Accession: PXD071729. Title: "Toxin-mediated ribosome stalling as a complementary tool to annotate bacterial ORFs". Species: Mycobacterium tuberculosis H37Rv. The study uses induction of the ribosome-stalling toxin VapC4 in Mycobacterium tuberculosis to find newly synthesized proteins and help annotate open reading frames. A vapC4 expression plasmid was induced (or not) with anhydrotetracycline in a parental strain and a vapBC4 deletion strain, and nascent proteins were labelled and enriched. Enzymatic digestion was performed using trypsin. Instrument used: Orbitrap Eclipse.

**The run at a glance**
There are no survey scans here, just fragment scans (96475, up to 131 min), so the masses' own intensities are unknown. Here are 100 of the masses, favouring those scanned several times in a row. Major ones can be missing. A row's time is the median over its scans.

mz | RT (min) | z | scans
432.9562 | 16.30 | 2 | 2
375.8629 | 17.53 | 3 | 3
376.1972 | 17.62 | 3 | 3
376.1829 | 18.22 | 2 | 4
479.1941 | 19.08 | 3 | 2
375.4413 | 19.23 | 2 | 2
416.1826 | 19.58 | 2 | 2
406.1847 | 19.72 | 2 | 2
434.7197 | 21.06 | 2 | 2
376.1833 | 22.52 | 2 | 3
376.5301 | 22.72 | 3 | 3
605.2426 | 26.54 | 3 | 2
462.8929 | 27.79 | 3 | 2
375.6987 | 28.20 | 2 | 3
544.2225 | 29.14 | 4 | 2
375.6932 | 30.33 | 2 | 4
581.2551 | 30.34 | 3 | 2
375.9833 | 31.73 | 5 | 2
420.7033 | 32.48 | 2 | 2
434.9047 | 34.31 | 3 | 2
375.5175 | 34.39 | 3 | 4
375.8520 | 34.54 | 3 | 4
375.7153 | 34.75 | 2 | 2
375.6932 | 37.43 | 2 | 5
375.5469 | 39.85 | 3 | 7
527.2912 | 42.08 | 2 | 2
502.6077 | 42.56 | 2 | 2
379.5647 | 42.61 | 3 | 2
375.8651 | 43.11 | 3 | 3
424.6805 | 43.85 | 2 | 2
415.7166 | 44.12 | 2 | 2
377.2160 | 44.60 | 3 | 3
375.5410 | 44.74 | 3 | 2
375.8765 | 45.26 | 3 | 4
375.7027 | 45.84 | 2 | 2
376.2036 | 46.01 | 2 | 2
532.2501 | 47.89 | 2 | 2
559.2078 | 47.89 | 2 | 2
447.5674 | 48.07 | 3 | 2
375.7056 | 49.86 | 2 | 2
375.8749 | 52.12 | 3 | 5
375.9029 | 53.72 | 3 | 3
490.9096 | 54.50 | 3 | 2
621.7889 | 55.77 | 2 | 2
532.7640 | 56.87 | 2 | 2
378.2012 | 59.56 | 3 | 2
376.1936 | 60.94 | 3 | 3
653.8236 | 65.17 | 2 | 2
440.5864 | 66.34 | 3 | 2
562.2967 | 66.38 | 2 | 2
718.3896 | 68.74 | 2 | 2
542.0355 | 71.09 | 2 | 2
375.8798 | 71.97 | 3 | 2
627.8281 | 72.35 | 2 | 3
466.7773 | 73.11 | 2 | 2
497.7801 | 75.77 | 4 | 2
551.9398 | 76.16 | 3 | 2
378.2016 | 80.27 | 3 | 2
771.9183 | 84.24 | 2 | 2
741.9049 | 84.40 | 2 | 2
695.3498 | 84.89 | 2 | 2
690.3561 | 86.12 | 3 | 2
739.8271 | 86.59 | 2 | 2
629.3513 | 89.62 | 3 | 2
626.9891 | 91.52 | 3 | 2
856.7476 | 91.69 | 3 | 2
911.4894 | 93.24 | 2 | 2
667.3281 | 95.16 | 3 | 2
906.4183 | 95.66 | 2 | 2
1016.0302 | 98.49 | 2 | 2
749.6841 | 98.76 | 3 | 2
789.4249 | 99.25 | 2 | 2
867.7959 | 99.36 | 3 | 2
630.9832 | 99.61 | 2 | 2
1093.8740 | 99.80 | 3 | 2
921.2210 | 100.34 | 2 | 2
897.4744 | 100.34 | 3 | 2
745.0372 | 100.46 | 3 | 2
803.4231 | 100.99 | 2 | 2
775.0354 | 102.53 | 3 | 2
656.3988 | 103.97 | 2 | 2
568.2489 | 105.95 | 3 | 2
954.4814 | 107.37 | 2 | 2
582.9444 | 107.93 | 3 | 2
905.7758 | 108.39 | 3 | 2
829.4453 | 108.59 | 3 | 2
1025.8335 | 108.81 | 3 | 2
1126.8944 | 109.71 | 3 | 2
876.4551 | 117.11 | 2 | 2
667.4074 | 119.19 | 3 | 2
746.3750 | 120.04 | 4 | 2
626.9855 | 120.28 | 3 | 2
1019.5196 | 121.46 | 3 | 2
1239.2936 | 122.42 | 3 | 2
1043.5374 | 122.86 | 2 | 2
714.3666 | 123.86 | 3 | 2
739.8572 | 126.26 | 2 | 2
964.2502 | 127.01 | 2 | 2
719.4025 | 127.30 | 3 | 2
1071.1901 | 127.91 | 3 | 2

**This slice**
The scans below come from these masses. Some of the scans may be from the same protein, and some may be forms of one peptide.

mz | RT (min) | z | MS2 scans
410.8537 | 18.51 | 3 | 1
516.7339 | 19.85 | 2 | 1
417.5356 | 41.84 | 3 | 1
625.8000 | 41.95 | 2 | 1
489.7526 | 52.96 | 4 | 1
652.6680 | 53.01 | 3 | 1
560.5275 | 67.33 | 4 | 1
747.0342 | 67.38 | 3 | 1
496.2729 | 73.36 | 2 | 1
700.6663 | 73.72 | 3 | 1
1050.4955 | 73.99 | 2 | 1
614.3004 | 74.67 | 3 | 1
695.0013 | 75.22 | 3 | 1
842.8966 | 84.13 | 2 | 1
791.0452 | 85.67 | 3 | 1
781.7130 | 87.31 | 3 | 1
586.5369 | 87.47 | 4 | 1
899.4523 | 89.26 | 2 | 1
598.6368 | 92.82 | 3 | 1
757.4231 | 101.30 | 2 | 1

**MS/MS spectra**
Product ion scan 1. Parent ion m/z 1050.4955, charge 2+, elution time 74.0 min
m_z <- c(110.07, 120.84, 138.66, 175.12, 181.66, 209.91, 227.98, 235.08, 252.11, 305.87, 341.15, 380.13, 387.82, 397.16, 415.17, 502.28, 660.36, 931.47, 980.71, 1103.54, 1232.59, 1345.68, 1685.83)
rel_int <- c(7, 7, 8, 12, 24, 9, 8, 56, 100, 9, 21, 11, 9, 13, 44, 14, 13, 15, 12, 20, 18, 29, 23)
Possible peptides:
1. NHYPQDIEATAAEASPMVR (very strong)
Source protein: Acyl-AMP synthetase (fadD31, I6Y7V6)
Peak labels:
110.07: imm(H)
175.12: y1+
235.08: b2-NH3+
252.11: b2+
341.15: PQD internal
397.16: b3-H2O+
415.17: b3+
502.28: y4+
660.36: y6+
931.47: y9+
1103.54: y11+
1232.59: y12+
1345.68: y13+
1685.83: y16+

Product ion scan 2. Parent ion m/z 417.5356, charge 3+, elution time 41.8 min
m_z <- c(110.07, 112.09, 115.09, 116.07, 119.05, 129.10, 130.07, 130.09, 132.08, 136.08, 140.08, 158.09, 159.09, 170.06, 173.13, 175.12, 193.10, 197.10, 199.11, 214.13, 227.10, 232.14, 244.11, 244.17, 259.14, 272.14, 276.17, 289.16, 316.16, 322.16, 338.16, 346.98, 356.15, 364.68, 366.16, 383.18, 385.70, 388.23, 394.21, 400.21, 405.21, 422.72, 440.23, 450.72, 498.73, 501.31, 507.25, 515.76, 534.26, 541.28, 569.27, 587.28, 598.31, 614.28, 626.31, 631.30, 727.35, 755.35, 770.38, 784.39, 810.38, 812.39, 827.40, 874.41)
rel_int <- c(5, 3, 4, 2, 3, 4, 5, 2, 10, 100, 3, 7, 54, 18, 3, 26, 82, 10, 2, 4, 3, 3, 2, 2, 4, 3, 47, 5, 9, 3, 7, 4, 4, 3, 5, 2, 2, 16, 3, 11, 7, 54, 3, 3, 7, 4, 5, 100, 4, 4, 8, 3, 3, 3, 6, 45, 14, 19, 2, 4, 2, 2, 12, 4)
Possible peptides:
1. GYWGRPEETR (very strong)
Source protein: Acyl-AMP synthetase (fadD31, I6Y7V6)
Peak labels:
112.09: imm(R-NH3)
136.08: imm(Y)
158.09: y1-NH3+
159.09: imm(W)
175.12: y1+
193.10: a2+
199.11: PE-CO internal
214.13: GR internal
227.10: PE internal
244.11: WG internal
259.14: y2-NH3+
276.17: y2+
316.16: y5++
356.15: PEE internal
385.70: y6-NH3++
394.21: y6++
400.21: WGR internal
405.21: y3+
422.72: y7++
440.23: GRPE internal
507.25: y8-NH3++
515.76: y8++
534.26: y4+
614.28: y5-NH3+
631.30: y5+
770.38: y6-NH3+
827.40: y7-NH3+

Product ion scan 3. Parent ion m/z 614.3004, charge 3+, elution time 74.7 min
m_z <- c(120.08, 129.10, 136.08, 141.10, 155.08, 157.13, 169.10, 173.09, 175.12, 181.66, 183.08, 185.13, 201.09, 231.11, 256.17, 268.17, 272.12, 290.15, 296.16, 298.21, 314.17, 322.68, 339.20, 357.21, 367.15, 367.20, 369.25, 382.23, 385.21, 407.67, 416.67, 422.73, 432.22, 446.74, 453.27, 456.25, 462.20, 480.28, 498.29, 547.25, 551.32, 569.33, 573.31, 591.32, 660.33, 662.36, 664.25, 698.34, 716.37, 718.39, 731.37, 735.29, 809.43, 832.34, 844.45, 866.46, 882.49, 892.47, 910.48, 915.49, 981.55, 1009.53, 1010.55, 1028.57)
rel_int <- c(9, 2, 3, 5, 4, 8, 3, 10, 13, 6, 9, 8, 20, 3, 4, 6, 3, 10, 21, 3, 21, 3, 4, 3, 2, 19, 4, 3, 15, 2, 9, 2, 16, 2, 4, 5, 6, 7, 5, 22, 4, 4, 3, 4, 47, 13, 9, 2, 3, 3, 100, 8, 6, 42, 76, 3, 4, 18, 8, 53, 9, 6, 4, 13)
Possible peptides:
1. RGYITAFTVPASDGDDR (very strong)
Source protein: Acyl-AMP synthetase (fadD31, I6Y7V6)
Peak labels:
120.08: imm(F)
136.08: imm(Y)
175.12: y1+
268.17: VPA internal
290.15: y2+
322.68: b6-H2O++
407.67: y8-H2O++
416.67: y8++
446.74: b8-H2O++
462.20: y4+
573.31: b5-H2O+
591.32: b5+
662.36: b6+
664.25: y6+
735.29: y7+
809.43: b7+
832.34: y8+
892.47: b8-H2O+
910.48: b8+
Likely co-fragmented peptide: EALALALDQER/2 at m/z 614.83, with b2+ 201.09, b3+ 314.17, b4+ 385.21, y3+ 432.22, b5+ 498.29, y4+ 547.25, b6+ 569.33, y5+ 660.33, y6+ 731.37, y7+ 844.45, y8+ 915.49, y9+ 1028.57

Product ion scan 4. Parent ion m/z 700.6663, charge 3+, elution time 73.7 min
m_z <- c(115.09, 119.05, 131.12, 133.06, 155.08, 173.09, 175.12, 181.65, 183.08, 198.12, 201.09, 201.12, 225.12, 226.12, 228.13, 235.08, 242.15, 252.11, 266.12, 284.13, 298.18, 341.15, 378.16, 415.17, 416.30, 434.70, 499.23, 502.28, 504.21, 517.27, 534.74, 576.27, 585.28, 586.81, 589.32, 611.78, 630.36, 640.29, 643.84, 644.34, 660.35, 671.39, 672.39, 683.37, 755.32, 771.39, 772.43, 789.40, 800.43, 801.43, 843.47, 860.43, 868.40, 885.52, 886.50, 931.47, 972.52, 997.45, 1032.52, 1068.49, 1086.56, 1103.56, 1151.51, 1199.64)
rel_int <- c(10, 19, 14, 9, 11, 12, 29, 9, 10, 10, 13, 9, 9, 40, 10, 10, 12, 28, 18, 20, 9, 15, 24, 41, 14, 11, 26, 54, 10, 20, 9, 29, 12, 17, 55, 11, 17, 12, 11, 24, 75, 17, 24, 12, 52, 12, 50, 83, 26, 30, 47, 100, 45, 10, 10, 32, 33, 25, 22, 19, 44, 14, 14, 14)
Same neutral mass as scan 1, in a different charge state and at about the same time. Recurring here: scan 1's b2+, b3+, y1+, y4+, y6+, y9+ and y11+.
Possible peptides:
1. NHYPQDIEATAAEASPMVR (very strong)
Source protein: Acyl-AMP synthetase (fadD31, I6Y7V6)
Peak labels:
155.08: AT-H2O internal
173.09: AT internal
175.12: y1+
183.08: EA-H2O internal
198.12: PQ-CO internal
201.09: EA internal
226.12: PQ internal
235.08: b2-NH3+
252.11: b2+
341.15: PQD internal
378.16: b6++
415.17: b3+
434.70: b7++
499.23: b8++
502.28: y4+
534.74: b9++
576.27: b10-H2O++
589.32: y5+
611.78: b11-H2O++
640.29: b5+
660.35: y6+
755.32: b6+
771.39: y7-H2O+
789.40: y7+
860.43: y8+
868.40: b7+
931.47: y9+
997.45: b8+
1032.52: y10+
1068.49: b9+
1103.56: y11+
1151.51: b10-H2O+
Likely co-fragmented peptide: TTLNEAAALAAAER/2 at m/z 701.37, with y5+ 517.27, y6+ 630.36, y8+ 772.43, y9+ 843.47, y10+ 972.52, y11+ 1086.56, y12+ 1199.64

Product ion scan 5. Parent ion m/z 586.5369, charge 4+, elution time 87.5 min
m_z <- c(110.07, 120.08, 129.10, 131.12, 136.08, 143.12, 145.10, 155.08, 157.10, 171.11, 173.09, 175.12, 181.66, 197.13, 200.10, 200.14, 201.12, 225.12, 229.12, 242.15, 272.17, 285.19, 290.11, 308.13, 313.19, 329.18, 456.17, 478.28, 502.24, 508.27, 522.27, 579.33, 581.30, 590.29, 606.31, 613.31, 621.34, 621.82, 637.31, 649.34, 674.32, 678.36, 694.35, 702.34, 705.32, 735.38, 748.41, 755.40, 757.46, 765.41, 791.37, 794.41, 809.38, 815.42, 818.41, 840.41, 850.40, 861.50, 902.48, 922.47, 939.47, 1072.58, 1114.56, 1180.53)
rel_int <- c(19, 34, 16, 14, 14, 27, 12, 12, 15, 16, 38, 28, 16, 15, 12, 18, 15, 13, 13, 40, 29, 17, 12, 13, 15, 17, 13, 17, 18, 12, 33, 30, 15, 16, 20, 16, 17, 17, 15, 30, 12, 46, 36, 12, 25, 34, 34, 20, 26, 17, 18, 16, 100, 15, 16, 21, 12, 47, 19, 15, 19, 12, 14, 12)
Possible peptides:
1. LQSPLAEGSHADGSAIDDTW[Trp->Kynurenin]LR (weak)
Source protein: Acyl-AMP synthetase (fadD31, I6Y7V6), if the peptide is right
Peak labels:
110.07: imm(H)
175.12: y1+
225.12: b2-NH3+
242.15: b2+
329.18: b3+
478.28: y3+
579.33: y4+
694.35: y5+
702.34: b15-H2O++
791.37: y6-H2O+
809.38: y6+
922.47: y7+

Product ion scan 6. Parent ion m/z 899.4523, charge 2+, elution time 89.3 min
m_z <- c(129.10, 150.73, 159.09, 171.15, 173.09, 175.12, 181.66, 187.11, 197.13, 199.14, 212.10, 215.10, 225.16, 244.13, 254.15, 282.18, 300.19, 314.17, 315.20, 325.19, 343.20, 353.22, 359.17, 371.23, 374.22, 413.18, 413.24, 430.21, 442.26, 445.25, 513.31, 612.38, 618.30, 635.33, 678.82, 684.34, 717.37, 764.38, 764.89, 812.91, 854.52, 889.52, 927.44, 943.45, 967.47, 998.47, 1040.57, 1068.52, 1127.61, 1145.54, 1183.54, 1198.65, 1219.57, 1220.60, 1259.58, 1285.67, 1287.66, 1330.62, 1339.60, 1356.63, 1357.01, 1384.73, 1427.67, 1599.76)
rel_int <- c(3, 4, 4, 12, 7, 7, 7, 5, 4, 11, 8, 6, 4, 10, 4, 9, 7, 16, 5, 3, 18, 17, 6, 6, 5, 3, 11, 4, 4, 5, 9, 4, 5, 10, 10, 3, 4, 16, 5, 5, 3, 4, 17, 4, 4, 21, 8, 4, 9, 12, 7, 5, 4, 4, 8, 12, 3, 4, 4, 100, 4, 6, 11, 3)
Possible peptides:
1. VVTAAPNFAYEW[Trp->Kynurenin]AAQR (strong)
Source protein: Acyl-AMP synthetase (fadD31, I6Y7V6)
Peak labels:
159.09: imm(W)
171.15: a2+
173.09: TA internal
175.12: y1+
199.14: b2+
212.10: PN internal
244.13: TAA internal
282.18: b3-H2O+
300.19: b3+
343.20: VTAA internal
353.22: b4-H2O+
359.17: PNF internal
371.23: b4+
374.22: y3+
430.21: APNF internal
442.26: b5+
445.25: y4+
618.30: y5-NH3+
635.33: y5+
678.82: y11++
764.38: y6+
927.44: y7+
998.47: y8+
1145.54: y9+
1259.58: y10+
1339.60: y11-NH3+
1356.63: y11+
1427.67: y12+
1599.76: y14+

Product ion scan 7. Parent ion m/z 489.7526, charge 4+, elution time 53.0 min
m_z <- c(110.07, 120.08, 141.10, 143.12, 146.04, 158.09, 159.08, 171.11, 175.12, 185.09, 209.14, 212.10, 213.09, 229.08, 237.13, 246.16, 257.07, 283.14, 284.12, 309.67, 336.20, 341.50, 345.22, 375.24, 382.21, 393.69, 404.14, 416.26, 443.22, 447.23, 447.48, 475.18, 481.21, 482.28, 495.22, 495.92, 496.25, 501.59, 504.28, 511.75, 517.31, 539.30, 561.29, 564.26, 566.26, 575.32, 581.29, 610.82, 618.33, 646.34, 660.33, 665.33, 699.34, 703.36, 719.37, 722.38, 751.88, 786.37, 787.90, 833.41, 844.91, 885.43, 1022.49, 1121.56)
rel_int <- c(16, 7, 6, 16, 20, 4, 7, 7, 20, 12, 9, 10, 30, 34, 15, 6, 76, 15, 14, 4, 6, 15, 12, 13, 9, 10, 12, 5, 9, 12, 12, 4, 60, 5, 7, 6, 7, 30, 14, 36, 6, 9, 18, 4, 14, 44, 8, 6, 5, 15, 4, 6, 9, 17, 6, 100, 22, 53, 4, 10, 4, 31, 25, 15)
Possible peptides:
1. VAPDAPNAVVHVSC[Carbamidomethyl]GHVAR (very strong)
Source protein: Acyl-AMP synthetase (fadD31, I6Y7V6)
Peak labels:
110.07: imm(H)
143.12: a2+
158.09: y1-NH3+
171.11: b2+
175.12: y1+
246.16: y2+
283.14: APN internal
284.12: APD internal
336.20: VVH internal
341.50: y9+++
345.22: y3+
382.21: PNAV internal
393.69: y7++
443.22: y8++
447.23: y17++++
447.48: y17++++ M+1
482.28: y4+
495.22: PDAPN internal
501.59: y14+++
511.75: y9++
539.30: y5+
561.29: y10++
566.26: PDAPNA internal
610.82: y11++
618.33: PNAVVH internal
646.34: y12++
665.33: b7+
699.34: y6+
703.36: y13++
751.88: y14++
786.37: y7+
844.91: y16++
885.43: y8+
1022.49: y9+
1121.56: y10+
Likely co-fragmented peptide: QHPFAPASDTAGLR/3 at m/z 489.92, with y4+ 416.26, y5+ 517.31, b5+ 581.29, y7+ 719.37

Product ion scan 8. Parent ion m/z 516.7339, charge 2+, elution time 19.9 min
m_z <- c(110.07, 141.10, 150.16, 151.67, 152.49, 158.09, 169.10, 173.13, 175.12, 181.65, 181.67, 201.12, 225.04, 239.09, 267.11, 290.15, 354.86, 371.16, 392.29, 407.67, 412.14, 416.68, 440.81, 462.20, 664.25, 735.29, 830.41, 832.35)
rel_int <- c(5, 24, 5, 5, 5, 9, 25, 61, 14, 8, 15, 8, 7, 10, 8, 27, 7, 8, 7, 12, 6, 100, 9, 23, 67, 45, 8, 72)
Relative to scan 3, the neutral mass is about 808.43 Da lighter. The peaks in common include that scan's y1+, y2+, y4+, y6+, y7+, y8+ and y8++.
Possible peptides:
1. TVPASDGDDR (very strong)
Source protein: Acyl-AMP synthetase (fadD31, I6Y7V6)
Peak labels:
141.10: PA-CO internal
158.09: y1-NH3+
169.10: PA internal
173.13: a2+
175.12: y1+
201.12: b2+
290.15: y2+
371.16: PASD internal
407.67: y8-H2O++
416.68: y8++
462.20: y4+
664.25: y6+
735.29: y7+
832.35: y8+

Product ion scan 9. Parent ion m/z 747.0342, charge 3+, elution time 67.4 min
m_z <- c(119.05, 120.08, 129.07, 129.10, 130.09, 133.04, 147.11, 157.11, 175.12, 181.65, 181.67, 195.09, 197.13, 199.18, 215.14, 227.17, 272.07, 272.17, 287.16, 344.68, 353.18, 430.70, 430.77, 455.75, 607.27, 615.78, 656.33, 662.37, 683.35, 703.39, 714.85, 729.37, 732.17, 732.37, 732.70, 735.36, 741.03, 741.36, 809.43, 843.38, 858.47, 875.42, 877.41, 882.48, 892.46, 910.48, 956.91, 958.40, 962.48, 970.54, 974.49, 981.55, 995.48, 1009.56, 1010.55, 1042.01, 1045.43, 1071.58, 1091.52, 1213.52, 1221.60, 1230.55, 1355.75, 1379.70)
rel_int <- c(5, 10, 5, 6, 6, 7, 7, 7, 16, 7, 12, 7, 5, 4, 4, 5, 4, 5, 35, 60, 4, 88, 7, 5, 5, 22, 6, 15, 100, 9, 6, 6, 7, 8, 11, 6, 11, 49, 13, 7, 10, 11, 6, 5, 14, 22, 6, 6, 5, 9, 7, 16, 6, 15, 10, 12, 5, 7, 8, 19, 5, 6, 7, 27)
Against scan 3, the neutral mass is about 398.20 Da heavier. The peaks in common include that scan's b6+, b7+, b8+ and y1+. Moved by the same mass, divided by the ion's charge: scan 3's y8+ to 1230.55 (y11+ here), y8++ to 615.78 (y11++ here).
Possible peptides:
1. RGYITAFTVPASDGDDRNQR (very strong)
Source protein: Acyl-AMP synthetase (fadD31, I6Y7V6)
Peak labels:
120.08: imm(F)
157.11: y1-H2O+
175.12: y1+
197.13: VP internal
215.14: IT internal
287.16: y4++
344.68: y5++
430.70: y7++
455.75: b8++
607.27: y11-NH3++
615.78: y11++
662.37: b6+
741.03: prec-H2O+++
741.36: prec-NH3+++
809.43: b7+
843.38: y7-NH3+
875.42: y16++
892.46: b8-H2O+
910.48: b8+
958.40: y8-NH3+
981.55: a9+
1009.56: b9+
1042.01: y19++
1045.43: y9-NH3+
1213.52: y11-NH3+
1230.55: y11+
1379.70: b13+

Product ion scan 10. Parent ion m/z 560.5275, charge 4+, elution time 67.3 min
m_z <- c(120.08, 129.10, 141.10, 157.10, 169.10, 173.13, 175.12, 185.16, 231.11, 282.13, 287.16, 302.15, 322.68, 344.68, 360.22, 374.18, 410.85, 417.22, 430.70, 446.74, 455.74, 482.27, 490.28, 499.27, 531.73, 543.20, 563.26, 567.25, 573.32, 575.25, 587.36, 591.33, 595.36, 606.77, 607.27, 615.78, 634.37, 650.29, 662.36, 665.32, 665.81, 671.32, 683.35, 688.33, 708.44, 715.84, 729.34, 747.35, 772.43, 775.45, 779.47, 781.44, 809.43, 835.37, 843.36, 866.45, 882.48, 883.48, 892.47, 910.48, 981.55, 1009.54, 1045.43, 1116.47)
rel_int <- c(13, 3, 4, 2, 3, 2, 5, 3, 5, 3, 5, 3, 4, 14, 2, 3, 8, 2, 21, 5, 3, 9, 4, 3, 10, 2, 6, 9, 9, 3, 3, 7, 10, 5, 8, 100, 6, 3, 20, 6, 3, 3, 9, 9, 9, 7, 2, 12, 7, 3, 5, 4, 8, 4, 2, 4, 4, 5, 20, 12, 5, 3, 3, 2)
Same neutral mass as scan 9, at another charge and at about the same time. Shared peaks include scan 9's b7+, b8+, b8++, y1+, y4++, y5++, y7++ and y11++.
Possible peptides:
1. RGYITAFTVPASDGDDRNQR (very strong)
Source protein: Acyl-AMP synthetase (fadD31, I6Y7V6)
Peak labels:
120.08: imm(F)
141.10: PA-CO internal
169.10: PA internal
175.12: y1+
287.16: y4++
322.68: b6-H2O++
344.68: y5++
410.85: y11+++
417.22: y3+
430.70: y7++
446.74: b8-H2O++
455.74: b8++
490.28: b4+
531.73: y9++
543.20: PASDGD internal
567.25: y10++
573.32: y4+
591.33: b5+
606.77: y11-H2O++
607.27: y11-NH3++
615.78: y11++
634.37: a6+
662.36: b6+
671.32: y5-NH3+
715.84: y13++
781.44: a7+
809.43: b7+
843.36: y7-NH3+
882.48: a8+
892.47: b8-H2O+
910.48: b8+
1045.43: y9-NH3+
1116.47: y10-NH3+

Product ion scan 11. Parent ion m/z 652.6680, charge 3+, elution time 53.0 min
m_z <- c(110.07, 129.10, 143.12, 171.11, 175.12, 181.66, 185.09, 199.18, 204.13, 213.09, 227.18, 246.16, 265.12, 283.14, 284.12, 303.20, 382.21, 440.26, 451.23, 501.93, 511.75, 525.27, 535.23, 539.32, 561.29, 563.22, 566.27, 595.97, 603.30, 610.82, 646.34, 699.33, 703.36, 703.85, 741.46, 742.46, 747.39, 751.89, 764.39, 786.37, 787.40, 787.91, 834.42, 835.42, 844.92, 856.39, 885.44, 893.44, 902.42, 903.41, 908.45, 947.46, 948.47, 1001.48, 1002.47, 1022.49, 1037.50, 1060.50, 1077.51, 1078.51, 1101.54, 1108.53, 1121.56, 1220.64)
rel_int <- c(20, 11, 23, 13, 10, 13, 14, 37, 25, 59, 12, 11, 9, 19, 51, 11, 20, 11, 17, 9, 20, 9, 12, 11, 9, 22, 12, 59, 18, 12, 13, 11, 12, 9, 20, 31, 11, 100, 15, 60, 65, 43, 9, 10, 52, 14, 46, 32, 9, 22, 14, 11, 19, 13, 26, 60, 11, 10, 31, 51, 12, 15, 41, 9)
Same neutral mass as scan 7, in a different charge state and at about the same time. Shared peaks include that scan's y9++, y10+, y10++, y11++, y12++, y13++, y14++ and y16++.
Possible peptides:
1. VAPDAPNAVVHVSC[Carbamidomethyl]GHVAR (very strong)
Source protein: Acyl-AMP synthetase (fadD31, I6Y7V6)
Peak labels:
110.07: imm(H)
143.12: a2+
171.11: b2+
175.12: y1+
185.09: PD-CO internal
213.09: PD internal
246.16: y2+
283.14: APN internal
284.12: APD internal
382.21: PNAV internal
511.75: y9++
561.29: y10++
595.97: y17+++
610.82: y11++
646.34: y12++
699.33: y6+
703.36: y13++
751.89: y14++
786.37: y7+
844.92: y16++
885.44: y8+
893.44: y17++
1022.49: y9+
1121.56: y10+
1220.64: y11+

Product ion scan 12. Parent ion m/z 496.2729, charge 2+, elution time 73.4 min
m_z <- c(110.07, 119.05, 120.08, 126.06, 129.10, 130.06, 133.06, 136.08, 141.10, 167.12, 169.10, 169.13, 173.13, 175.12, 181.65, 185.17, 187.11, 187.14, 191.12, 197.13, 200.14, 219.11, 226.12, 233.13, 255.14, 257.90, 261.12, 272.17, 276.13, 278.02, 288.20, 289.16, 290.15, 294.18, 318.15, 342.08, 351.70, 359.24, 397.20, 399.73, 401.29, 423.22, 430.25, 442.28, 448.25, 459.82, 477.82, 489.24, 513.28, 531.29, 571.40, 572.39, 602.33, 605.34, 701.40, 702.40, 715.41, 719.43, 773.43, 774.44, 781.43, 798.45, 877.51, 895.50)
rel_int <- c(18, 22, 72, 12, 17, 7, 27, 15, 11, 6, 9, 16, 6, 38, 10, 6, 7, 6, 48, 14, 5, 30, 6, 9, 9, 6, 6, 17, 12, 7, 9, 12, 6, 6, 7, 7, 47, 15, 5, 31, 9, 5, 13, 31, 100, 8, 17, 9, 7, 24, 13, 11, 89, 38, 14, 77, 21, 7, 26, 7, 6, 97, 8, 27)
Possible peptides:
1. AFAPYGLPR (very strong)
Source protein: Acyl-AMP synthetase (fadD31, I6Y7V6)
Peak labels:
120.08: imm(F)
136.08: imm(Y)
175.12: y1+
191.12: a2+
219.11: b2+
255.14: y2-NH3+
272.17: y2+
290.15: b3+
318.15: PYG internal
351.70: y6++
442.28: y4+
605.34: y5+
702.40: y6+
773.43: y7+

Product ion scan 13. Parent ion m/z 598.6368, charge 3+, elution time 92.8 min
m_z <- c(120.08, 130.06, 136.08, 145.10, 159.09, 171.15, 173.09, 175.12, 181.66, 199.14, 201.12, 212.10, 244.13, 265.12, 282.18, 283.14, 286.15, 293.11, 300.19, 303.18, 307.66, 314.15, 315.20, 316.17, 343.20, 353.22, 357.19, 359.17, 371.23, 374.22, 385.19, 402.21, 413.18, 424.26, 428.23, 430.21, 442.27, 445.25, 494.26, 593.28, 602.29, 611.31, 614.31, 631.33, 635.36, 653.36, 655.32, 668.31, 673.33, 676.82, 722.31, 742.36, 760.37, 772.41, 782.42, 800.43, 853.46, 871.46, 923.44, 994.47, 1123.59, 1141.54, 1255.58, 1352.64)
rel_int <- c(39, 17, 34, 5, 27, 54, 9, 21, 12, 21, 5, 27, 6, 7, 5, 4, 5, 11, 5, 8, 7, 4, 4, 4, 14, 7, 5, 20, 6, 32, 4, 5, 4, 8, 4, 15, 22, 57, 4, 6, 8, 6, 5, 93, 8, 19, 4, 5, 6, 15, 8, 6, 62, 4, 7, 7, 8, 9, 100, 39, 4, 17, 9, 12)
Against scan 6, the neutral mass is about 4.00 Da lighter. Recurring here: that scan's b2+, b3+, b4+, b5+, y1+, y3+ and y4+. Moved by the same mass: scan 6's y5+ to 631.33, y6+ to 760.37, y7+ to 923.44, y8+ to 994.47, y9+ to 1141.54.
Possible peptides:
1. VVTAAPNFAYEWAAQR (very strong)
Source protein: Acyl-AMP synthetase (fadD31, I6Y7V6)
Peak labels:
120.08: imm(F)
136.08: imm(Y)
145.10: TA-CO internal
159.09: imm(W)
171.15: a2+
173.09: TA internal
175.12: y1+
199.14: b2+
201.12: VT internal
212.10: PN internal
244.13: TAA internal
265.12: YE-CO internal
282.18: b3-H2O+
283.14: APN internal
286.15: y2-NH3+
293.11: YE internal
300.19: b3+
303.18: y2+
307.66: y5-NH3++
316.17: y5++
343.20: VTAA internal
353.22: b4-H2O+
357.19: y3-NH3+
359.17: PNF internal
371.23: b4+
374.22: y3+
424.26: b5-H2O+
428.23: y4-NH3+
430.21: APNF internal
442.27: b5+
445.25: y4+
593.28: PNFAY internal
614.31: y5-NH3+
631.33: y5+
635.36: b7-H2O+
653.36: b7+
668.31: y11-NH3++
676.82: y11++
722.31: PNFAYE internal
742.36: y6-H2O+
760.37: y6+
782.42: b8-H2O+
800.43: b8+
853.46: b9-H2O+
871.46: b9+
923.44: y7+
994.47: y8+
1141.54: y9+
1255.58: y10+
1352.64: y11+

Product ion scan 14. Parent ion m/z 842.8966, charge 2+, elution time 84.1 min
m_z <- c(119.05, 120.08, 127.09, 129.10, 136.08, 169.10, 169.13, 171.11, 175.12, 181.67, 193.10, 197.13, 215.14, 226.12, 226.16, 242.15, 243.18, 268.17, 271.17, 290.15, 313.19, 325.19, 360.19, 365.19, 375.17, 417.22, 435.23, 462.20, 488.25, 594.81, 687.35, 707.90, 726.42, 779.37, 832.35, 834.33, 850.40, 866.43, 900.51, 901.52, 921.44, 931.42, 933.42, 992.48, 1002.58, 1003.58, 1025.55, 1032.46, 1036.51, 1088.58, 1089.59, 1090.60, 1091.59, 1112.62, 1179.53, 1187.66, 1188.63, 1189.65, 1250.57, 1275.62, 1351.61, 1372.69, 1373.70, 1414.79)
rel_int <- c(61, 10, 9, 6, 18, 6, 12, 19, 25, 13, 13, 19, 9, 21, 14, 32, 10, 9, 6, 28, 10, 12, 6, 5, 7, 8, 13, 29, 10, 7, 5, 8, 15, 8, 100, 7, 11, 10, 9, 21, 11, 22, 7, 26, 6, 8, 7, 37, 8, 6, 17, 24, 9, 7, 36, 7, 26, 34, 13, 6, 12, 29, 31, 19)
Relative to scan 3, the neutral mass is about 156.10 Da lighter. The peaks in common include scan 3's y1+, y2+, y4+ and y8+. Shifted by that mass: scan 3's b5+ to 435.23 (b4+ here).
Possible peptides:
1. GYITAFTVPASDGDDR (very strong)
Source protein: Acyl-AMP synthetase (fadD31, I6Y7V6)
Peak labels:
120.08: imm(F)
136.08: imm(Y)
175.12: y1+
193.10: a2+
268.17: VPA internal
290.15: y2+
417.22: b4-H2O+
435.23: b4+
462.20: y4+
488.25: b5-H2O+
832.35: y8+
931.42: y9+
1032.46: y10+
1179.53: y11+
1250.57: y12+
1351.61: y13+
Likely co-fragmented peptide: VAAAPSPVAAAFNDEVR/2 at m/z 842.94, with b2+ 171.11, b3+ 242.15, b4+ 313.19, y6+ 779.37, y8+ 921.44, y9+ 992.48, y13+ 1372.69

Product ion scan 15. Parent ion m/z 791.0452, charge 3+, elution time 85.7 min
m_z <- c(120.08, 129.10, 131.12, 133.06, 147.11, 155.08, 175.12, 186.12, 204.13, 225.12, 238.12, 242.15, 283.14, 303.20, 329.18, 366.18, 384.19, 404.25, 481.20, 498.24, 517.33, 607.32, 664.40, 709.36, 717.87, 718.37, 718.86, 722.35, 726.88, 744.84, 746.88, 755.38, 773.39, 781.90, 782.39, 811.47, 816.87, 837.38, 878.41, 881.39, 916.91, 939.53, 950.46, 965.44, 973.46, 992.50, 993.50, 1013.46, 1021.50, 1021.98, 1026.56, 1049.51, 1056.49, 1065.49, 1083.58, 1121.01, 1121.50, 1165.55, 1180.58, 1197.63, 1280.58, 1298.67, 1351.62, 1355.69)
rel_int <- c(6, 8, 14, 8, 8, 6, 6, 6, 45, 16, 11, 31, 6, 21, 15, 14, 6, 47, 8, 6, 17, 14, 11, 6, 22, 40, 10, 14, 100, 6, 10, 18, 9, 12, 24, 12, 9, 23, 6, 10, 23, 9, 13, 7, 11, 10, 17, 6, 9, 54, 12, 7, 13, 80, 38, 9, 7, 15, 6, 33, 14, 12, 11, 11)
Possible peptides:
1. LQSPLAEGSHADGSAIDDTW[Dioxidation]LR (strong)
Source protein: Acyl-AMP synthetase (fadD31, I6Y7V6)
Peak labels:
175.12: y1+
225.12: b2-NH3+
242.15: b2+
329.18: b3+
607.32: y4+
722.35: y5+
744.84: y13++
816.87: y15++
837.38: y6+
881.39: y16++
916.91: y17++
950.46: y7+
973.46: y18++
1013.46: y19-NH3++
1021.50: y8+
1021.98: y19++
1056.49: y20-H2O++
1065.49: y20++
1121.01: y21-NH3++
1165.55: y10+
1280.58: y11+
1351.62: y12+

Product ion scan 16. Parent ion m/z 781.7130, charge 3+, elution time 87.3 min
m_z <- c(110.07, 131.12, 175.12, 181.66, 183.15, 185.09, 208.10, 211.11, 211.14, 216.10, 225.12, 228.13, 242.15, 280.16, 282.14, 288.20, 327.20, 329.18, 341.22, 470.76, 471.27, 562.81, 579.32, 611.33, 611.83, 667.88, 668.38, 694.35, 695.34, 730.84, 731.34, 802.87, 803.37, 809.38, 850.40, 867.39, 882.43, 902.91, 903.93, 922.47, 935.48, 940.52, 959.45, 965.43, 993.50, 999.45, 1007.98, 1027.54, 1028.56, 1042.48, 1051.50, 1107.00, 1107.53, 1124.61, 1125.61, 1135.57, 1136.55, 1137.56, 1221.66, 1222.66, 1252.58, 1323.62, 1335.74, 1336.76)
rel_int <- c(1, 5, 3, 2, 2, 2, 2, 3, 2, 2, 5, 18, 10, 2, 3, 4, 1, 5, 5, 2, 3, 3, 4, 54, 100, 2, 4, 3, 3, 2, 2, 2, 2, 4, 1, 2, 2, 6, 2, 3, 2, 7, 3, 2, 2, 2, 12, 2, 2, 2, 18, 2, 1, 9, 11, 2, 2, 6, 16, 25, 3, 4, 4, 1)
Relative to scan 15, the neutral mass is about 28.00 Da lighter. The peaks in common include scan 15's b2+, b3+ and y1+. Moved by the same mass: scan 15's y4+ to 579.32, y5+ to 694.35, y6+ to 809.38, y7+ to 922.47, y8+ to 993.50.
Possible peptides:
1. LQSPLAEGSHADGSAIDDTW[Trp->Kynurenin]LR (strong)
Source protein: Acyl-AMP synthetase (fadD31, I6Y7V6)
Peak labels:
110.07: imm(H)
175.12: y1+
216.10: GSA internal
225.12: b2-NH3+
242.15: b2+
288.20: y2+
329.18: b3+
579.32: y4+
694.35: y5+
730.84: y13++
731.34: y13++ M+1
802.87: y15++
803.37: y15++ M+1
809.38: y6+
867.39: y16++
902.91: y17++
922.47: y7+
959.45: y18++
993.50: y8+
999.45: y19-NH3++
1007.98: y19++
1042.48: y20-H2O++
1051.50: y20++
1107.00: y21-NH3++
1137.56: y10+
1252.58: y11+
1323.62: y12+

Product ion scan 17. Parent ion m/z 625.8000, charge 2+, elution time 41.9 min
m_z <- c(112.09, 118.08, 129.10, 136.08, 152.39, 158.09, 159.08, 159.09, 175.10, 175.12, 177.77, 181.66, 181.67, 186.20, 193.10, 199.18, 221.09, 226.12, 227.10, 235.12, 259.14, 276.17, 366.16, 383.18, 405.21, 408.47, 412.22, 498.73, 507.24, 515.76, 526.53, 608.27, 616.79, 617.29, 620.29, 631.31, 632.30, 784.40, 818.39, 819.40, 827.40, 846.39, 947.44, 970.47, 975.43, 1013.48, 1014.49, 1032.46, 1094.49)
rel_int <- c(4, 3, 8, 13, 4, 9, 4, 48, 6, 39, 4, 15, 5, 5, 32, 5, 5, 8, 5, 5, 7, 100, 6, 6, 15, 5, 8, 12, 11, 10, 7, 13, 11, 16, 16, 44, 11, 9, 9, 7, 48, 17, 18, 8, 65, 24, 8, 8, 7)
Same neutral mass as scan 2, in a different charge state and at about the same time. Recurring here: scan 2's y1+, y2+, y3+, y5+ and y8++.
Possible peptides:
1. GYWGRPEETR (very strong)
Source protein: Acyl-AMP synthetase (fadD31, I6Y7V6)
Peak labels:
112.09: imm(R-NH3)
136.08: imm(Y)
158.09: y1-NH3+
159.09: imm(W)
175.12: y1+
193.10: a2+
221.09: b2+
227.10: PE internal
259.14: y2-NH3+
276.17: y2+
405.21: y3+
507.24: y8-NH3++
515.76: y8++
616.79: prec-H2O++
617.29: prec-NH3++
620.29: b5+
631.31: y5+
827.40: y7-NH3+
846.39: b7+
947.44: a8+
975.43: b8+
1013.48: y8-NH3+

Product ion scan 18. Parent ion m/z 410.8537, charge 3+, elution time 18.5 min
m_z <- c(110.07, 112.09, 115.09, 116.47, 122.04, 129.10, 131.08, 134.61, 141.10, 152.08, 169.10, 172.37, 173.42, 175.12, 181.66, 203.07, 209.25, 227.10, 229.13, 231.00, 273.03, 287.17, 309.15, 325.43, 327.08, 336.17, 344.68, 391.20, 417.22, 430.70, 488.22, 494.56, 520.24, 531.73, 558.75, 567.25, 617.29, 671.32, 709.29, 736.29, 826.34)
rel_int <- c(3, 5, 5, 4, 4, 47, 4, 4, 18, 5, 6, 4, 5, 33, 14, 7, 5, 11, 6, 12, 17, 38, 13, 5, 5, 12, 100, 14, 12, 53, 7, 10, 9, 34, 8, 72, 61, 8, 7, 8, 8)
Relative to scan 9, this peptide measures about 1008.54 Da lighter. The peaks in common include scan 9's y1+, y4++, y5++ and y7++.
Possible peptides:
1. PASDGDDRNQR (very strong)
Source protein: Acyl-AMP synthetase (fadD31, I6Y7V6)
Peak labels:
112.09: imm(R-NH3)
141.10: a2+
169.10: b2+
175.12: y1+
203.07: SD internal
287.17: y4++
336.17: y5-NH3++
344.68: y5++
417.22: y3+
430.70: y7++
488.22: y8++
531.73: y9++
567.25: y10++
671.32: y5-NH3+

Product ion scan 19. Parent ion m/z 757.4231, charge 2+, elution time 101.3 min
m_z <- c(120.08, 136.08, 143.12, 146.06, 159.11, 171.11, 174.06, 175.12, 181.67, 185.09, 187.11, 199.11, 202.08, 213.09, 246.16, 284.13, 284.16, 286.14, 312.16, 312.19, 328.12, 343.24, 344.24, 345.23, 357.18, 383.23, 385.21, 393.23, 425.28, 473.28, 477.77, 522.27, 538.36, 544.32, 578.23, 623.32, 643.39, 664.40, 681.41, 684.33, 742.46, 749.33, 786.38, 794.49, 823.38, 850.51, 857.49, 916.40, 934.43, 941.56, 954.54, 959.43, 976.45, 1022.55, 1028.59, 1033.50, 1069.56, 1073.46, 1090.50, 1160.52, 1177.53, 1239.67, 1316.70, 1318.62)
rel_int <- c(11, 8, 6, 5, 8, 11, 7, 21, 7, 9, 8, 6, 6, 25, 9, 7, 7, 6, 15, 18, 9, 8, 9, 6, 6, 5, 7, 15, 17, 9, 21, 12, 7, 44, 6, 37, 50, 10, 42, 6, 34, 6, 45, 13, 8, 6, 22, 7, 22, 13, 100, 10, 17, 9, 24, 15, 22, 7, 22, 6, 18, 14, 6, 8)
Possible peptides:
1. SVADLSFLPAGAIPR (strong)
Source protein: Acyl-AMP synthetase (fadD31, I6Y7V6)
Peak labels:
120.08: imm(F)
159.11: a2+
175.12: y1+
187.11: b2+
681.41: y7+
794.49: y8+
941.56: y9+
1028.59: y10+
1239.67: y12-NH3+

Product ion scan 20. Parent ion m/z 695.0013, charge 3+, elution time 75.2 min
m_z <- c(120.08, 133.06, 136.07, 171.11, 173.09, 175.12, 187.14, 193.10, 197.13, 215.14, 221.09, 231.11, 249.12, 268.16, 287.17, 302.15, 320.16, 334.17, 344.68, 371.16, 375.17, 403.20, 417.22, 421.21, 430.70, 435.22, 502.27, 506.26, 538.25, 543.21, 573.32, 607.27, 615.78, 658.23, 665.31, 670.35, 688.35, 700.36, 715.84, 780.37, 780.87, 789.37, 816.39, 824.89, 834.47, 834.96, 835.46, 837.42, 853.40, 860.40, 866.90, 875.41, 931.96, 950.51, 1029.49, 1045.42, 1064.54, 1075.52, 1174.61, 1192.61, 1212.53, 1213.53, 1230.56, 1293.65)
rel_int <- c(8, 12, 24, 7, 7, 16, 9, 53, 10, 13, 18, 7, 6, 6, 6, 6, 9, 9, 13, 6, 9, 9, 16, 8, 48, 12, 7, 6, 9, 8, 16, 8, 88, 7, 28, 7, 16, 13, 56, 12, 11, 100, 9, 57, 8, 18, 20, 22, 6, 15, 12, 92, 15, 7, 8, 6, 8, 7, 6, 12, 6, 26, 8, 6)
Compared with scan 9, this peptide measures about 156.10 Da lighter. The peaks in common include scan 9's y1+, y4++, y5++, y7++, y11+, y11++ and y16++. Shifted by that mass: scan 9's b6+ to 506.26 (b5+ here).
Possible peptides:
1. GYITAFTVPASDGDDRNQR (very strong)
Source protein: Acyl-AMP synthetase (fadD31, I6Y7V6)
Peak labels:
120.08: imm(F)
136.07: imm(Y)
173.09: TA internal
175.12: y1+
187.14: IT-CO internal
193.10: a2+
197.13: VP internal
215.14: IT internal
221.09: b2+
231.11: FT-H2O internal
249.12: FT internal
268.16: VPA internal
287.17: y4++
302.15: TAF-H2O internal
320.16: TAF internal
334.17: b3+
344.68: y5++
371.16: PASD internal
421.21: TAFT internal
430.70: y7++
435.22: b4+
506.26: b5+
543.21: PASDGD internal
573.32: y4+
607.27: y11-NH3++
615.78: y11++
665.31: y12++
670.35: y5-H2O+
688.35: y5+
715.84: y13++
780.87: y14-NH3++
789.37: y14++
824.89: y15++
860.40: y7+
866.90: y16-NH3++
875.41: y16++
931.96: y17++
950.51: b9+
1045.42: y9-NH3+
1212.53: y11-H2O+
1213.53: y11-NH3+
1230.56: y11+

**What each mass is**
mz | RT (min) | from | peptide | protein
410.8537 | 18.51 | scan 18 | PASDGDDRNQR | fadD31
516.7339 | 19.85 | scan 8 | TVPASDGDDR | fadD31
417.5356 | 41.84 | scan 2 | GYWGRPEETR | fadD31
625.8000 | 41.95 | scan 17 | GYWGRPEETR | fadD31
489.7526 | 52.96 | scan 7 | VAPDAPNAVVHVSC[Carbamidomethyl]GHVAR | fadD31
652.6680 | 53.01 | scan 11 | VAPDAPNAVVHVSC[Carbamidomethyl]GHVAR | fadD31
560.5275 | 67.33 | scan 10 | RGYITAFTVPASDGDDRNQR | fadD31
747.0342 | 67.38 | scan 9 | RGYITAFTVPASDGDDRNQR | fadD31
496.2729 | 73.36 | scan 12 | AFAPYGLPR | fadD31
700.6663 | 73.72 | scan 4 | NHYPQDIEATAAEASPMVR | fadD31
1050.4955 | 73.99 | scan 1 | NHYPQDIEATAAEASPMVR | fadD31
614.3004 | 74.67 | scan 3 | RGYITAFTVPASDGDDR | fadD31
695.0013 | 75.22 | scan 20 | GYITAFTVPASDGDDRNQR | fadD31
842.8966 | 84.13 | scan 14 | GYITAFTVPASDGDDR | fadD31
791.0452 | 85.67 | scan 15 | LQSPLAEGSHADGSAIDDTW[Dioxidation]LR | fadD31
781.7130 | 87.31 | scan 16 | LQSPLAEGSHADGSAIDDTW[Trp->Kynurenin]LR | fadD31
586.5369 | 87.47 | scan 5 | LQSPLAEGSHADGSAIDDTW[Trp->Kynurenin]LR (only a guess) | fadD31, if the peptide is right
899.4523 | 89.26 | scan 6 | VVTAAPNFAYEW[Trp->Kynurenin]AAQR | fadD31
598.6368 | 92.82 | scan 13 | VVTAAPNFAYEWAAQR | fadD31
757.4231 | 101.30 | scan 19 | SVADLSFLPAGAIPR | fadD31

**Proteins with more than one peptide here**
- Scans 1, 2, 3, 4, 6, 7, 8, 9, 10, 11, 12, 13, 14, 15, 16, 17, 18, 19 and 20: 13 peptides of Acyl-AMP synthetase (fadD31, I6Y7V6). These scans cover residues 291-306, 340-348, 391-409, 446-455, 462-483, 511-549 and 583-597 of its 620 residues. Scan 5 may belong here too.